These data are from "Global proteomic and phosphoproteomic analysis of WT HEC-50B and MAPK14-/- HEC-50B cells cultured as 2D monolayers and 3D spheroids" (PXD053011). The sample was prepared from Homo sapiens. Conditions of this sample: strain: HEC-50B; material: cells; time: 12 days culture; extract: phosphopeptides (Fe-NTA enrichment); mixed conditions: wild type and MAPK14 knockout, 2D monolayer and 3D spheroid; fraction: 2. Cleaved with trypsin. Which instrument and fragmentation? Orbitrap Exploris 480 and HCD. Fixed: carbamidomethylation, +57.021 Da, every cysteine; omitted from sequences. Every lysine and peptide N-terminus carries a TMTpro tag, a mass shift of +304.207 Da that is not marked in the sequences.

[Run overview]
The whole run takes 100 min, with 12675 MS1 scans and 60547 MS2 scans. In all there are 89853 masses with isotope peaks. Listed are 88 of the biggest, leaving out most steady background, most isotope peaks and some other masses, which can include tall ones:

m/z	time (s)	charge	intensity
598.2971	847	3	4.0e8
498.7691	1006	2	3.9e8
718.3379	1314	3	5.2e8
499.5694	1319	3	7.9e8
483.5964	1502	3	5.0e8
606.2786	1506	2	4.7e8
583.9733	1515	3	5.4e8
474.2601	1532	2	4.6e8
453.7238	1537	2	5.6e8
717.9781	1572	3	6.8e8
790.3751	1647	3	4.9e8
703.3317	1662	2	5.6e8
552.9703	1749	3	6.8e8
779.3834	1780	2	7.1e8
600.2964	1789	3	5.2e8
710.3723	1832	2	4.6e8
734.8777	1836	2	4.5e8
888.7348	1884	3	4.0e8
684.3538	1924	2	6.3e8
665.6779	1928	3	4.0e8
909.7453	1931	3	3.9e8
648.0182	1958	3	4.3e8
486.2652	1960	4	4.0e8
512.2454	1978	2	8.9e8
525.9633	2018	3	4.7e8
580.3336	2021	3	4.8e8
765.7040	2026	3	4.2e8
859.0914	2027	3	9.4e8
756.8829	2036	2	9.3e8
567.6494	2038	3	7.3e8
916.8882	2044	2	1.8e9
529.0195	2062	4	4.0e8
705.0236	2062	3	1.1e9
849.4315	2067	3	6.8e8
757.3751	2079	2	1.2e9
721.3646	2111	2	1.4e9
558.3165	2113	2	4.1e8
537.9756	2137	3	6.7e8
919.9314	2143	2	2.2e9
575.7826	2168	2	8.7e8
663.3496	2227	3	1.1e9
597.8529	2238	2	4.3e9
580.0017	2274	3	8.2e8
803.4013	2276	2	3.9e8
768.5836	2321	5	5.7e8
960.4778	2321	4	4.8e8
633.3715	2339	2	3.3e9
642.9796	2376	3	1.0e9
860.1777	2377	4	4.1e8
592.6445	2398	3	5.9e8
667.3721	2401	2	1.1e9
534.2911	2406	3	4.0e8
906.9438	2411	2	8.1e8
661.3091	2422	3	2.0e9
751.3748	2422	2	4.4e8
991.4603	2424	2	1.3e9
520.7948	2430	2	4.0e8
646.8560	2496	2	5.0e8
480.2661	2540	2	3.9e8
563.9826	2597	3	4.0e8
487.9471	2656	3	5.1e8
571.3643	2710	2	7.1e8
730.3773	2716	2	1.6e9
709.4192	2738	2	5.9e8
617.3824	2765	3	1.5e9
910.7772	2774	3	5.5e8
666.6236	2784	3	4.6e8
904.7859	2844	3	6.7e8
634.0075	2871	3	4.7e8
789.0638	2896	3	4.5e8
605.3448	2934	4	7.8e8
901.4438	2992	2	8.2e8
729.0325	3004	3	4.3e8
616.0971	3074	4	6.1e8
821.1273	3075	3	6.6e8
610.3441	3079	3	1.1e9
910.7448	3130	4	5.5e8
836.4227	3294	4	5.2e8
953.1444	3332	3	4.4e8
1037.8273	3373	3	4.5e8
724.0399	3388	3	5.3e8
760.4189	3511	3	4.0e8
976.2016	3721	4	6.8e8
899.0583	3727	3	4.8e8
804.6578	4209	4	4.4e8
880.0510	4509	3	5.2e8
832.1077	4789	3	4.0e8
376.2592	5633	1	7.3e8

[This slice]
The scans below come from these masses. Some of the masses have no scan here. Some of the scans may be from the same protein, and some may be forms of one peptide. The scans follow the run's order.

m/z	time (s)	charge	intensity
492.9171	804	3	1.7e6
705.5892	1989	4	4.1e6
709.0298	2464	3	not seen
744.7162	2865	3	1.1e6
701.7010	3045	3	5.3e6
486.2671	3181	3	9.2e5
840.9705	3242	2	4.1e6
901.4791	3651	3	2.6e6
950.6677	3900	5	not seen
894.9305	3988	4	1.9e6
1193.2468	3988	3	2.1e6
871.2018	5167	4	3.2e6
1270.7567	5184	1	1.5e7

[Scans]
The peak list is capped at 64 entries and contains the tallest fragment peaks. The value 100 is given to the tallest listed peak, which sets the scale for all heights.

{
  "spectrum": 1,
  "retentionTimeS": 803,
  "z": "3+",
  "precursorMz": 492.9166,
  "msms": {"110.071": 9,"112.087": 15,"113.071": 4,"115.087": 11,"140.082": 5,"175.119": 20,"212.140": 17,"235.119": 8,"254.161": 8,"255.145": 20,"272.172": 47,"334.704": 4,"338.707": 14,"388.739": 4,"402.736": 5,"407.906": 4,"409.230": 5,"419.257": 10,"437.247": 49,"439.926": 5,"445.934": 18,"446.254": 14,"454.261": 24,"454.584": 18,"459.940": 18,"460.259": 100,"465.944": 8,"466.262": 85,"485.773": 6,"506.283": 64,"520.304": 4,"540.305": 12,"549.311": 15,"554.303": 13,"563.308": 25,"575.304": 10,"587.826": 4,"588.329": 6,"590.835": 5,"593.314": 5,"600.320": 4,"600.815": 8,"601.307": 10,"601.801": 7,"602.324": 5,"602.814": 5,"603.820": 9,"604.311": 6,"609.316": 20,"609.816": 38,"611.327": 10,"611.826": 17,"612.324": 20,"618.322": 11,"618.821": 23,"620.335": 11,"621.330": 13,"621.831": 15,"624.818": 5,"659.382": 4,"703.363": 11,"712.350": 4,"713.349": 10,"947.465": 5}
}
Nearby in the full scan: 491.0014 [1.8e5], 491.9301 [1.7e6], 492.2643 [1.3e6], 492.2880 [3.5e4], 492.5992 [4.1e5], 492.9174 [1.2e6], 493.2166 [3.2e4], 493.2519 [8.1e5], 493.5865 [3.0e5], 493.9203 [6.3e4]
Suggested sequence: NTRQS[Phospho]PHPR
ID confidence: confident
Competing matches: none
Peaks accounted for: 110.071 imm. H, 112.087 imm. R-NH3, 175.119 y1+, 254.161 y2-H2O+, 255.145 y2-NH3+, 272.172 y2+, 338.707 b3++, 402.736 b4++, 409.230 y3+, 419.257 b1+, 437.247 b5-H3PO4++, 460.259 parent-H3PO4+++, 485.773 b6-H3PO4++, 506.283 y4+, 520.304 b2+, 554.303 b7-H3PO4++, 575.304 y5-H3PO4+, 659.382 b3-NH3+, 703.363 y6-H3PO4+

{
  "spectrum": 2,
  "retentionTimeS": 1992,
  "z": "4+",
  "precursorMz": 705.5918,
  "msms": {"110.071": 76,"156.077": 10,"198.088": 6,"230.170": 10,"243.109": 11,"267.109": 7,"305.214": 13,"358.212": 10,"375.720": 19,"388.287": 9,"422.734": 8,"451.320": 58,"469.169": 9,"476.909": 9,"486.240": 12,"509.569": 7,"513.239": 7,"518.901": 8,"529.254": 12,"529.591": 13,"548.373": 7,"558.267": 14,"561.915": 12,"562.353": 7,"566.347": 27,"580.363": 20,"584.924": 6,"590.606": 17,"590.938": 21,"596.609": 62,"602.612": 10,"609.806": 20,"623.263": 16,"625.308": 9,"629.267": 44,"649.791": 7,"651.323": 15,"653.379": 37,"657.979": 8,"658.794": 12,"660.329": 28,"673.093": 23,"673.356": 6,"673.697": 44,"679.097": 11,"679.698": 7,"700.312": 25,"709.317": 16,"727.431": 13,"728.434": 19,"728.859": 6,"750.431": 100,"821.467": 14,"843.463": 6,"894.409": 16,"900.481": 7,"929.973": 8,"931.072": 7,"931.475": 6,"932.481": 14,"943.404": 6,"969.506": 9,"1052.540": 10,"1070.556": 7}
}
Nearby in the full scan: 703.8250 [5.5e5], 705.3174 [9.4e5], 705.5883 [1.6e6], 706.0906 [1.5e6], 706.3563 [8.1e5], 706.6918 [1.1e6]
Suggested sequence: QRGS[Phospho]ETGSETHESDLAPSDK
ID confidence: confident
Competing matches: none
Peaks accounted for: 110.071 imm. H, 267.109 int(HE), 305.214 tag ion, 358.212 b4-H3PO4++, 375.720 y4++, 422.734 b5-H3PO4++, 451.320 y1+, 469.169 int(HESD), 513.239 b6-H2O++, 518.901 b11+++, 561.915 b12+++, 566.347 y2+, 609.806 b9-H3PO4++, 629.267 b14+++, 649.791 b9-H2O++, 653.379 y3+, 658.794 b9++, 660.329 b10-H3PO4++, 700.312 b10-H2O++, 709.317 b10++, 728.859 b11-H3PO4++, 750.431 y4+, 821.467 y5+, 894.409 b14-H3PO4++, 943.404 b14++

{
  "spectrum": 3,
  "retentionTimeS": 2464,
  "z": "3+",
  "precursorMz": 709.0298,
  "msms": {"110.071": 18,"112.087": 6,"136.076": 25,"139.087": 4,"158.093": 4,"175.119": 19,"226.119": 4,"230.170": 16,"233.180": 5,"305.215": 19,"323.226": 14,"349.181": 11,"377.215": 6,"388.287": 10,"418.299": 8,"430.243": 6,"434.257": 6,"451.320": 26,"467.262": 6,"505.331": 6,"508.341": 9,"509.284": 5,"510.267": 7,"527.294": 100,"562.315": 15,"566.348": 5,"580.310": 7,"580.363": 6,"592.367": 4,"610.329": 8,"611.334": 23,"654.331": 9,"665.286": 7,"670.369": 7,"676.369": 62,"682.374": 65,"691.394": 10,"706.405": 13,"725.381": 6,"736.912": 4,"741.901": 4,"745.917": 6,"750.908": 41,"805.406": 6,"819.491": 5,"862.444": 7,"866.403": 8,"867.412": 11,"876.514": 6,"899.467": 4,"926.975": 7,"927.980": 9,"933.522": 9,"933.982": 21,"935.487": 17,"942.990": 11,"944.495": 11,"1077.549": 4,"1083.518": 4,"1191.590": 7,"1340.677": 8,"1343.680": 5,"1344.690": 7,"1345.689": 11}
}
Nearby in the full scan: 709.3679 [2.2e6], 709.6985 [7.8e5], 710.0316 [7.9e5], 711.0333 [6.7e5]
Suggested sequence: LSSNLGGPGSSRT[Phospho]PPTGR
ID confidence: confident
Competing matches: none
Peaks accounted for: 112.087 imm. R-NH3, 158.093 y1-NH3+, 175.119 y1+, 305.215 tag ion, 418.299 b1+, 430.243 y4+, 505.331 b2+, 509.284 y5-H2O+, 510.267 y5-NH3+, 527.294 y5+, 592.367 b3+, 610.329 y6-H3PO4+, 676.369 parent-H3PO4+++, 706.405 b4+, 750.908 b13-H3PO4++, 805.406 y17-H3PO4++, 819.491 b5+, 876.514 b6+

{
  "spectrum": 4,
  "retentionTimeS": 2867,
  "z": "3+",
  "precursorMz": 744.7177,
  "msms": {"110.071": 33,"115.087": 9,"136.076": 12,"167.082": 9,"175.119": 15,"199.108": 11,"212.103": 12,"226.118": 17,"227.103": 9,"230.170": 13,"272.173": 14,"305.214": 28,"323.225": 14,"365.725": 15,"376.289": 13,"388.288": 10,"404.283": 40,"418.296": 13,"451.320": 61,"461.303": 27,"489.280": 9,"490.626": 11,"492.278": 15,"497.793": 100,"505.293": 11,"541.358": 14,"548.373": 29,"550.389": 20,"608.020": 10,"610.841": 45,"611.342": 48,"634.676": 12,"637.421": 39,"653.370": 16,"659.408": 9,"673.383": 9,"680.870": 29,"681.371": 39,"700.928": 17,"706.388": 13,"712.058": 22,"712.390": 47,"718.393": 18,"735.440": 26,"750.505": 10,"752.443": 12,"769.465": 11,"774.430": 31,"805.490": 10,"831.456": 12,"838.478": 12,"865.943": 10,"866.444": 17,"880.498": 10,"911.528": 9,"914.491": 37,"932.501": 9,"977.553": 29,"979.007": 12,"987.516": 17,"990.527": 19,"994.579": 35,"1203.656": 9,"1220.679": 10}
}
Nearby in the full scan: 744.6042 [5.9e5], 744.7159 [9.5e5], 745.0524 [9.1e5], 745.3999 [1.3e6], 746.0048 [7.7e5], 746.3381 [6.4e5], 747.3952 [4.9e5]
Suggested sequence: VGPTDGT[Phospho]PEPQVELRPR
ID confidence: confident
Competing matches: none
Peaks accounted for: 175.119 y1+, 199.108 int(PT), 226.118 int(PQ), 227.103 int(PE), 272.173 y2+, 305.214 tag ion, 376.289 a1+, 404.283 b1+, 461.303 b2+, 489.280 y8-NH3++, 497.793 y8++, 541.358 y4+, 610.841 y10++, 611.342 y10++ iso1, 653.370 y5-NH3+, 659.408 b4+, 680.870 y12-H3PO4++, 681.371 y12-H3PO4++ iso1, 712.058 parent-H3PO4+++, 712.390 parent-H3PO4+++ iso1, 752.443 y6-NH3+, 769.465 y6+, 774.430 b5+, 831.456 b6+, 865.943 y16-H3PO4++, 866.444 y16-H3PO4++ iso1, 880.498 y7-NH3+, 914.491 b7-H3PO4+, 977.553 y8-NH3+, 994.579 y8+, 1203.656 y10-NH3+, 1220.679 y10+

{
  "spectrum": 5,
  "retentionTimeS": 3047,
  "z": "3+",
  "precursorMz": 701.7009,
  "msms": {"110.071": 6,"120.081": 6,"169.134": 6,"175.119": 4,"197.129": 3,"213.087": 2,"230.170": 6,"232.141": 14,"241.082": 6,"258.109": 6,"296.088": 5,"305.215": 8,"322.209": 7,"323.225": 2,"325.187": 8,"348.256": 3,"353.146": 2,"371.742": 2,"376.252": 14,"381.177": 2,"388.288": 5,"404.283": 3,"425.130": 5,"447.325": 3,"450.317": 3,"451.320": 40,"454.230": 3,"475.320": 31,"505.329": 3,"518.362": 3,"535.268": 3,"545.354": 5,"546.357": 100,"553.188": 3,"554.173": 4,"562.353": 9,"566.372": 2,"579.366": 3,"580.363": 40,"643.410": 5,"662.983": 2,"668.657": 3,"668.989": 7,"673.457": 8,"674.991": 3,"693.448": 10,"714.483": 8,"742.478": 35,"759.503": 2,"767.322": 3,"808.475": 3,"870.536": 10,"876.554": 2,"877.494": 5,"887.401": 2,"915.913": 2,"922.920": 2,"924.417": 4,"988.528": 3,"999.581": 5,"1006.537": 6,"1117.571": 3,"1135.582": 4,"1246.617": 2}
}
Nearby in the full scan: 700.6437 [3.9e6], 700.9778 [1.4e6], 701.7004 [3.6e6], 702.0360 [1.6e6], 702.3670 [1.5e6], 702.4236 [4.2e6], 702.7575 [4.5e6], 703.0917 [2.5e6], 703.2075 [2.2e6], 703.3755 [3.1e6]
Suggested sequence: AVAPVQEES[Phospho]DLEK
ID confidence: confident
Competing matches: none
Peaks accounted for: 169.134 int(PV-CO), 197.129 int(PV), 258.109 int(QE), 305.215 tag ion, 325.187 int(PVQ), 348.256 a1+, 376.252 b1+, 447.325 a2+, 451.320 y1+, 454.230 int(PVQE), 475.320 b2+, 518.362 a3+, 546.357 b3+, 562.353 y2-H2O+, 580.363 y2+, 643.410 b4+, 693.448 y3+, 714.483 a5+, 742.478 b5+, 808.475 y4+, 870.536 b6+, 877.494 y5-H3PO4+, 999.581 b7+, 1006.537 y6-H3PO4+, 1135.582 y7-H3PO4+

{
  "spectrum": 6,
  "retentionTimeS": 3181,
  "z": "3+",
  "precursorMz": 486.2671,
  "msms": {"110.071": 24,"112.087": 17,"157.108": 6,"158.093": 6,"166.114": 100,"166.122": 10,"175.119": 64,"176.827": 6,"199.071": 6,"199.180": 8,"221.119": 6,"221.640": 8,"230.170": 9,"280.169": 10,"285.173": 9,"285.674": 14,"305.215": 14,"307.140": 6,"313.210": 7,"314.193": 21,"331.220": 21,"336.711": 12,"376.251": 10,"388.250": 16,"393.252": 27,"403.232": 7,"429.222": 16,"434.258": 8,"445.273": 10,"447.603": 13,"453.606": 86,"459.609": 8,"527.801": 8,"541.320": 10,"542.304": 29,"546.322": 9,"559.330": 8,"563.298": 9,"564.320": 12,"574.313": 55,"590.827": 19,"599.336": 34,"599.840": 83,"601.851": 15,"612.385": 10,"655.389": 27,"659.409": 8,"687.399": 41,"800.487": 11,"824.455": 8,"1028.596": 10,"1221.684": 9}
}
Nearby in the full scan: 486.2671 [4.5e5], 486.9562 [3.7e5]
Suggested sequence: AS[Phospho]ELLLDRR
ID confidence: confident
Competing matches: none
Peaks accounted for: 112.087 imm. R-NH3, 157.108 y1-H2O+, 158.093 y1-NH3+, 166.114 y2++, 175.119 y1+, 280.169 y4++, 305.215 tag ion, 313.210 y2-H2O+, 314.193 y2-NH3+, 331.220 y2+, 336.711 y5++, 376.251 b1+, 393.252 y6++, 429.222 y3-NH3+, 445.273 b2-H3PO4+, 453.606 parent-H3PO4+++, 541.320 y4-H2O+, 542.304 y4-NH3+, 559.330 y4+, 574.313 b3-H3PO4+, 655.389 y5-NH3+, 687.399 b4-H3PO4+, 800.487 b5-H3PO4+, 1028.596 b7-H3PO4+

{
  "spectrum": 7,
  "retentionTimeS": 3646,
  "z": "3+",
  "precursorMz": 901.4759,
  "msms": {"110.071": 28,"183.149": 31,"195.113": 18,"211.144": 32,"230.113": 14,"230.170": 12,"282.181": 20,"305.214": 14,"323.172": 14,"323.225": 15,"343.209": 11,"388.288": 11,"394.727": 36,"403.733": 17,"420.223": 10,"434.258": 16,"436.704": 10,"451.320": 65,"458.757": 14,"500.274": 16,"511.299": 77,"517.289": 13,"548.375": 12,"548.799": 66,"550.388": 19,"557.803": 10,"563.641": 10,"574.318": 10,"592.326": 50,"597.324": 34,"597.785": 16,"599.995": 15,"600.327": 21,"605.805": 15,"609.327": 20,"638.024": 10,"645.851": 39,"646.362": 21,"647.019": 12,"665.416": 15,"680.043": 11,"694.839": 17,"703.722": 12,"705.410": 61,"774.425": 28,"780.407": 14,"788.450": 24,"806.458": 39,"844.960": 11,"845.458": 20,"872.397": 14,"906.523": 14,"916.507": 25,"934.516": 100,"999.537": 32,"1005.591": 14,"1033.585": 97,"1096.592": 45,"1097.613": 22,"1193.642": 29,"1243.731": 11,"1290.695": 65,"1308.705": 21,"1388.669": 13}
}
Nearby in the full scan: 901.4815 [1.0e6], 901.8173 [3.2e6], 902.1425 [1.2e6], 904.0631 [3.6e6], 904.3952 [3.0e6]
Suggested sequence: EGTLTQVPLAPPPPGAPPS[Phospho]PAPAR
ID confidence: confident
Competing matches: none
Peaks accounted for: 183.149 int(PL-CO), 195.113 int(PP), 211.144 int(PL), 230.113 int(TQ), 282.181 int(PLA), 305.214 tag ion, 323.172 int(PPGA), 343.209 y3+, 420.223 int(PPPGA), 434.258 b1+, 436.704 y8++, 500.274 y11-H3PO4++, 511.299 y5+, 548.799 y12-H3PO4++, 574.318 b3-H2O+, 592.326 b3+, 597.324 y13-H3PO4++, 597.785 y12++, 645.851 y14-H3PO4++, 694.839 y14++, 705.410 b4+, 774.425 y8-H3PO4+, 788.450 b5-H2O+, 806.458 b5+, 845.458 y9-H3PO4+, 872.397 y8+, 906.523 a6+, 916.507 b6-H2O+, 934.516 b6+, 999.537 y11-H3PO4+, 1005.591 a7+, 1033.585 b7+, 1096.592 y12-H3PO4+, 1193.642 y13-H3PO4+, 1243.731 b9+, 1290.695 y14-H3PO4+, 1388.669 y14+

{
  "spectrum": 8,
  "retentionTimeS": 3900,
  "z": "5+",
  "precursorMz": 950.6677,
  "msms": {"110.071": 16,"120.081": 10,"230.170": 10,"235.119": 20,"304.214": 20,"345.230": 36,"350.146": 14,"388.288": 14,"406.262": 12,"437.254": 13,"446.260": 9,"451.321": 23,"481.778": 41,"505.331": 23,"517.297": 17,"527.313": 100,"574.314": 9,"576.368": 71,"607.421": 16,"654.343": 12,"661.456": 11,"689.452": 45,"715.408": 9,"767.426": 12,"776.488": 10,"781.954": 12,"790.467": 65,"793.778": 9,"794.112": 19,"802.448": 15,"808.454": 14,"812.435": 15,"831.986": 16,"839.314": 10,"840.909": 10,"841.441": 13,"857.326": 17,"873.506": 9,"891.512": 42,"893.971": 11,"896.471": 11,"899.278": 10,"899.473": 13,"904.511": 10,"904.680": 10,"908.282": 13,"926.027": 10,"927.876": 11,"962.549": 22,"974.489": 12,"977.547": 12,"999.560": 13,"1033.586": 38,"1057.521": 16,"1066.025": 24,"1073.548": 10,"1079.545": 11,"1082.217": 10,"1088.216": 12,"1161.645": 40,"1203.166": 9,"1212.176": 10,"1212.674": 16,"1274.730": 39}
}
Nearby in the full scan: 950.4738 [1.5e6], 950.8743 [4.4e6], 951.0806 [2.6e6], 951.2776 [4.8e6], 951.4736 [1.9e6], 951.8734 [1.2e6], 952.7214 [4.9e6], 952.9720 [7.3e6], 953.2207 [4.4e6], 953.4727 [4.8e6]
Suggested sequence: TVAISDAAQLPHDYCTT[Phospho]PGGTLFSTT[Phospho]PGGTRIIYDRK
ID confidence: leaning
Competing matches: TVAISDAAQLPHDYCT[Phospho]TPGGTLFSTT[Phospho]PGGTRIIYDRK, doubtful
The peaks do not settle the modification site.
Peaks accounted for (top candidate): 110.071 imm. H, 120.081 imm. F, 235.119 int(PH), 304.214 y2++, 350.146 int(PHD), 406.262 b1+, 451.321 y1+, 505.331 b2+, 527.313 y11+++, 576.368 b3+, 607.421 y2+, 661.456 a4+, 689.452 b4+, 776.488 b5+, 781.954 y11-NH3++, 790.467 y11++, 812.435 b13++, 831.986 y12-H3PO4++, 873.506 b6-H2O+, 891.512 b6+, 893.971 b14++, 926.027 y14-H3PO4++, 962.549 b7+, 999.560 y15-H3PO4++, 1033.586 b8+, 1066.025 b17-H3PO4++, 1161.645 b9+, 1212.176 y20-H3PO4++, 1212.674 y20-H3PO4++ iso1, 1274.730 b10+

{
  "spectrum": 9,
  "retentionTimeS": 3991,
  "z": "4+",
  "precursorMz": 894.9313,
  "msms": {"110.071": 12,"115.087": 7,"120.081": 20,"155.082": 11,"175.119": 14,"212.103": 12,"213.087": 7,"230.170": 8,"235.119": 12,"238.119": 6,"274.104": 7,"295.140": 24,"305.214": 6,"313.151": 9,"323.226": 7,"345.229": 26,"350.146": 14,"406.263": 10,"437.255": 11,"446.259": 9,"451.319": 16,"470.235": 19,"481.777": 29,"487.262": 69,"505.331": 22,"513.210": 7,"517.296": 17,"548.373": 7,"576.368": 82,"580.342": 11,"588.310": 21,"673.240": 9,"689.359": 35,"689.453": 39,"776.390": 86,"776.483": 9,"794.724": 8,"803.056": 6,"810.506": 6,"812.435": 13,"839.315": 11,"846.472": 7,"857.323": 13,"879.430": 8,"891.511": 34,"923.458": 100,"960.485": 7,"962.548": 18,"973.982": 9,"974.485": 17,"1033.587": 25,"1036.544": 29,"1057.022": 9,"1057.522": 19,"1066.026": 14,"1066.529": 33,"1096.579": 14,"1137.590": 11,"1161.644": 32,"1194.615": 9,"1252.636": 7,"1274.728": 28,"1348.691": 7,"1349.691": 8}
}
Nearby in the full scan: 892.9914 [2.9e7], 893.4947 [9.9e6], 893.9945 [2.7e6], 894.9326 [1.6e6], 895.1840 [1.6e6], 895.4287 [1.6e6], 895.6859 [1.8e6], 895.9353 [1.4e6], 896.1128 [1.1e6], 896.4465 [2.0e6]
Suggested sequence: TVAISDAAQLPHDYCTT[Phospho]PGGTLFSTTPGGTR
ID confidence: leaning
Competing matches: TVAISDAAQLPHDYCT[Phospho]TPGGTLFSTTPGGTR, doubtful
The peaks do not settle the modification site.
Peaks accounted for (top candidate): 110.071 imm. H, 120.081 imm. F, 155.082 int(PG), 175.119 y1+, 212.103 int(PGG), 235.119 int(PH), 274.104 int(SDA), 305.214 tag ion, 313.151 int(PGGT), 350.146 int(PHD), 406.263 b1+, 470.235 y5-NH3+, 487.262 y5+, 505.331 b2+, 513.210 int(PHDY), 548.373 a3+, 576.368 b3+, 588.310 y6+, 673.240 int(PHDYC), 689.359 y7+, 689.453 b4+, 776.390 y8+, 776.483 b5+, 812.435 b13++, 891.511 b6+, 923.458 y9+, 962.548 b7+, 973.982 b15++, 974.485 b15++ iso1, 1033.587 b8+, 1036.544 y10+, 1066.026 b17-H3PO4++, 1066.529 b17-H3PO4++ iso1, 1137.590 y11+, 1161.644 b9+, 1194.615 y12+, 1274.728 b10+, 1348.691 y14+, 1349.691 y14+ iso1

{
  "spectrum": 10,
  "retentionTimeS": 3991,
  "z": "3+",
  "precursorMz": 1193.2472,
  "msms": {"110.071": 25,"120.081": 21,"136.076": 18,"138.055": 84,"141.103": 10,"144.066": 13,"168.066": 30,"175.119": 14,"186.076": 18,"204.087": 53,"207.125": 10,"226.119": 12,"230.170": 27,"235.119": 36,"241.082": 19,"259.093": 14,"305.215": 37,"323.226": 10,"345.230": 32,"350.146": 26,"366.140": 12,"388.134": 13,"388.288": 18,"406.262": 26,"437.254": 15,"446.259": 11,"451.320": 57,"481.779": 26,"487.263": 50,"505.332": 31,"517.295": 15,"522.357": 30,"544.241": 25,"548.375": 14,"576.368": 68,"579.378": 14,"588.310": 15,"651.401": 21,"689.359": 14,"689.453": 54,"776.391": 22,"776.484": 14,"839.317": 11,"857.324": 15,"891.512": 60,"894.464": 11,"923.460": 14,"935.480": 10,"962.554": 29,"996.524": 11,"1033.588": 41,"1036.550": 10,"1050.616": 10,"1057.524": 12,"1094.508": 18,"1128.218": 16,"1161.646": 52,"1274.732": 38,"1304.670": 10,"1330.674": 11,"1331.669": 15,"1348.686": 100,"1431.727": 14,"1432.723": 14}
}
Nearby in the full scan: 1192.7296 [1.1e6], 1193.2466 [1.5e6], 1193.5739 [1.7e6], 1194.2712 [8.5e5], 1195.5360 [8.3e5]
Suggested sequence: TVAISDAAQLPHDYCTT[Phospho]PGGTLFSTTPGGTR isolated at M+1
ID confidence: leaning
Competing matches: none
Peaks accounted for: 110.071 imm. H, 120.081 imm. F, 136.076 imm. Y, 175.119 y1+, 207.125 int(PH-CO), 235.119 int(PH), 305.215 tag ion, 350.146 int(PHD), 406.262 b1+, 487.263 y5+, 505.332 b2+, 548.375 a3+, 576.368 b3+, 588.310 y6+, 689.359 y7+, 689.453 b4+, 776.391 y8+, 776.484 b5+, 891.512 b6+, 923.460 y9+, 962.554 b7+, 1033.588 b8+, 1036.550 y10+, 1161.646 b9+, 1274.732 b10+, 1330.674 y14-H2O+, 1331.669 y14-NH3+, 1348.686 y14+, 1431.727 y15-H3PO4+, 1432.723 y15-H3PO4+ iso1

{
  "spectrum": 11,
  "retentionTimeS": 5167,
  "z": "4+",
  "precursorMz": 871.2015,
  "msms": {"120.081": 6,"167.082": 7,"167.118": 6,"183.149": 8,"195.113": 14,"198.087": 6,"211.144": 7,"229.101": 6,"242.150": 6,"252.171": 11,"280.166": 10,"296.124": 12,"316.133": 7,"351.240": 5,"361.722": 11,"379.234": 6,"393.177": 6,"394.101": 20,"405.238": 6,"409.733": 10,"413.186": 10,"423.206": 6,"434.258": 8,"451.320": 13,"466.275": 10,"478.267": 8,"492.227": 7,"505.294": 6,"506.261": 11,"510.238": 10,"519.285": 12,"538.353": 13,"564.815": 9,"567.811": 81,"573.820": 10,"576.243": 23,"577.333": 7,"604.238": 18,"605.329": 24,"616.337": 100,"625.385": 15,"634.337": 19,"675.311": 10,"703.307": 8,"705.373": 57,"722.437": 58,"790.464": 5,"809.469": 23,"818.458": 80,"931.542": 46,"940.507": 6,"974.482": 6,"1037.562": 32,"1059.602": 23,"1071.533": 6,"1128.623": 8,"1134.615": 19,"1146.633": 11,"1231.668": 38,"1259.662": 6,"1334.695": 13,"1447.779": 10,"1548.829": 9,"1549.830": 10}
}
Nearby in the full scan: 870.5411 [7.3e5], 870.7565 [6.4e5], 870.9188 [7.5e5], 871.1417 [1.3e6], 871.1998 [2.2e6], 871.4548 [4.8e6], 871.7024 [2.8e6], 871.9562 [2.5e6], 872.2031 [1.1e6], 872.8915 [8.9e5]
Suggested sequence: EAEALLQSMGLTPES[Phospho]PIVPPPMSPSSK
ID confidence: fairly confident
Competing matches: EAEALLQSMGLT[Phospho]PESPIVPPPMSPSSK, doubtful
The peaks do not settle the modification site.
Peaks accounted for (top candidate): 167.118 int(PP-CO), 183.149 int(PI-CO), 195.113 int(PP), 211.144 int(PI), 229.101 int(PM), 242.150 int(LQ), 316.133 int(PMS), 361.722 y4++, 394.101 int(PES[Phospho]), 405.238 y5++, 413.186 int(PPMS), 423.206 int(PPPM), 434.258 b1+, 451.320 y1+, 505.294 b2+, 510.238 int(PPPMS), 519.285 y7++, 538.353 y2+, 567.811 y8++, 604.238 int(PES[Phospho]PI), 616.337 y9++, 625.385 y3+, 634.337 b3+, 703.307 int(PES[Phospho]PIV), 705.373 b4+, 722.437 y4+, 790.464 a5+, 809.469 y5+, 818.458 b5+, 931.542 b6+, 940.507 y6+, 1037.562 y7+, 1059.602 b7+, 1128.623 b8-H2O+, 1134.615 y8+, 1146.633 b8+, 1231.668 y9+, 1259.662 b9-H2O+, 1334.695 b10+, 1447.779 b11+, 1548.829 b12+, 1549.830 b12+ iso1

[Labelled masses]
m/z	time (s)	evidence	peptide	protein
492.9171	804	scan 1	NTRQS[Phospho]PHPR	PIEZO1
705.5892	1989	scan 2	QRGS[Phospho]ETGSETHESDLAPSDK	PRRC2A
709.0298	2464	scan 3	LSSNLGGPGSSRT[Phospho]PPTGR	PRRC2A
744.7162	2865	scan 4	VGPTDGT[Phospho]PEPQVELRPR	PIEZO1
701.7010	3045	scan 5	AVAPVQEES[Phospho]DLEK	DYNC1I2 (or a close relative)
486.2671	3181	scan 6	AS[Phospho]ELLLDRR	PIEZO1
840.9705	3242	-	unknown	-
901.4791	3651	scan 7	EGTLTQVPLAPPPPGAPPS[Phospho]PAPAR	PRRC2A
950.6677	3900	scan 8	TVAISDAAQLPHDYCTT[Phospho]PGGTLFSTT[Phospho]PGGTRIIYDRK (site uncertain)	EIF4EBP2
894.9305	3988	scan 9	TVAISDAAQLPHDYCTT[Phospho]PGGTLFSTTPGGTR (site uncertain)	EIF4EBP2
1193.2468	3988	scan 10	TVAISDAAQLPHDYCTT[Phospho]PGGTLFSTTPGGTR isolated at M+1 (uncertain)	EIF4EBP2, if the peptide is right
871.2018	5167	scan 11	EAEALLQSMGLTPES[Phospho]PIVPPPMSPSSK (site uncertain)	DYNC1I2
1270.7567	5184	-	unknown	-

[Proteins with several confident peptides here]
- Scans 1, 4 and 6: 3 peptides of Piezo-type mechanosensitive ion channel component 1 (PIEZO1, Q92508). These scans cover residues 145-153, 1645-1653 and 1848-1864 of its 2521 residues.
- Scans 2, 3 and 7: 3 peptides of Protein PRRC2A (PRRC2A, P48634). These scans cover residues 1103-1122, 1129-1152 and 2064-2081 of its 2157 residues.
- Scans 5 and 11: 2 peptides of Isoform 2B of Cytoplasmic dynein 1 intermediate chain 2 (DYNC1I2, Q13409-2). These scans cover residues 43-55 and 59-85 of its 632 residues. 1 of the peptides could also come from a close relative.
- Scans 8 and 9: 2 peptides of Eukaryotic translation initiation factor 4E-binding protein 2 (EIF4EBP2, Q13542). These scans cover residues 21-57 of its 120 residues. Scan 10 may belong here too.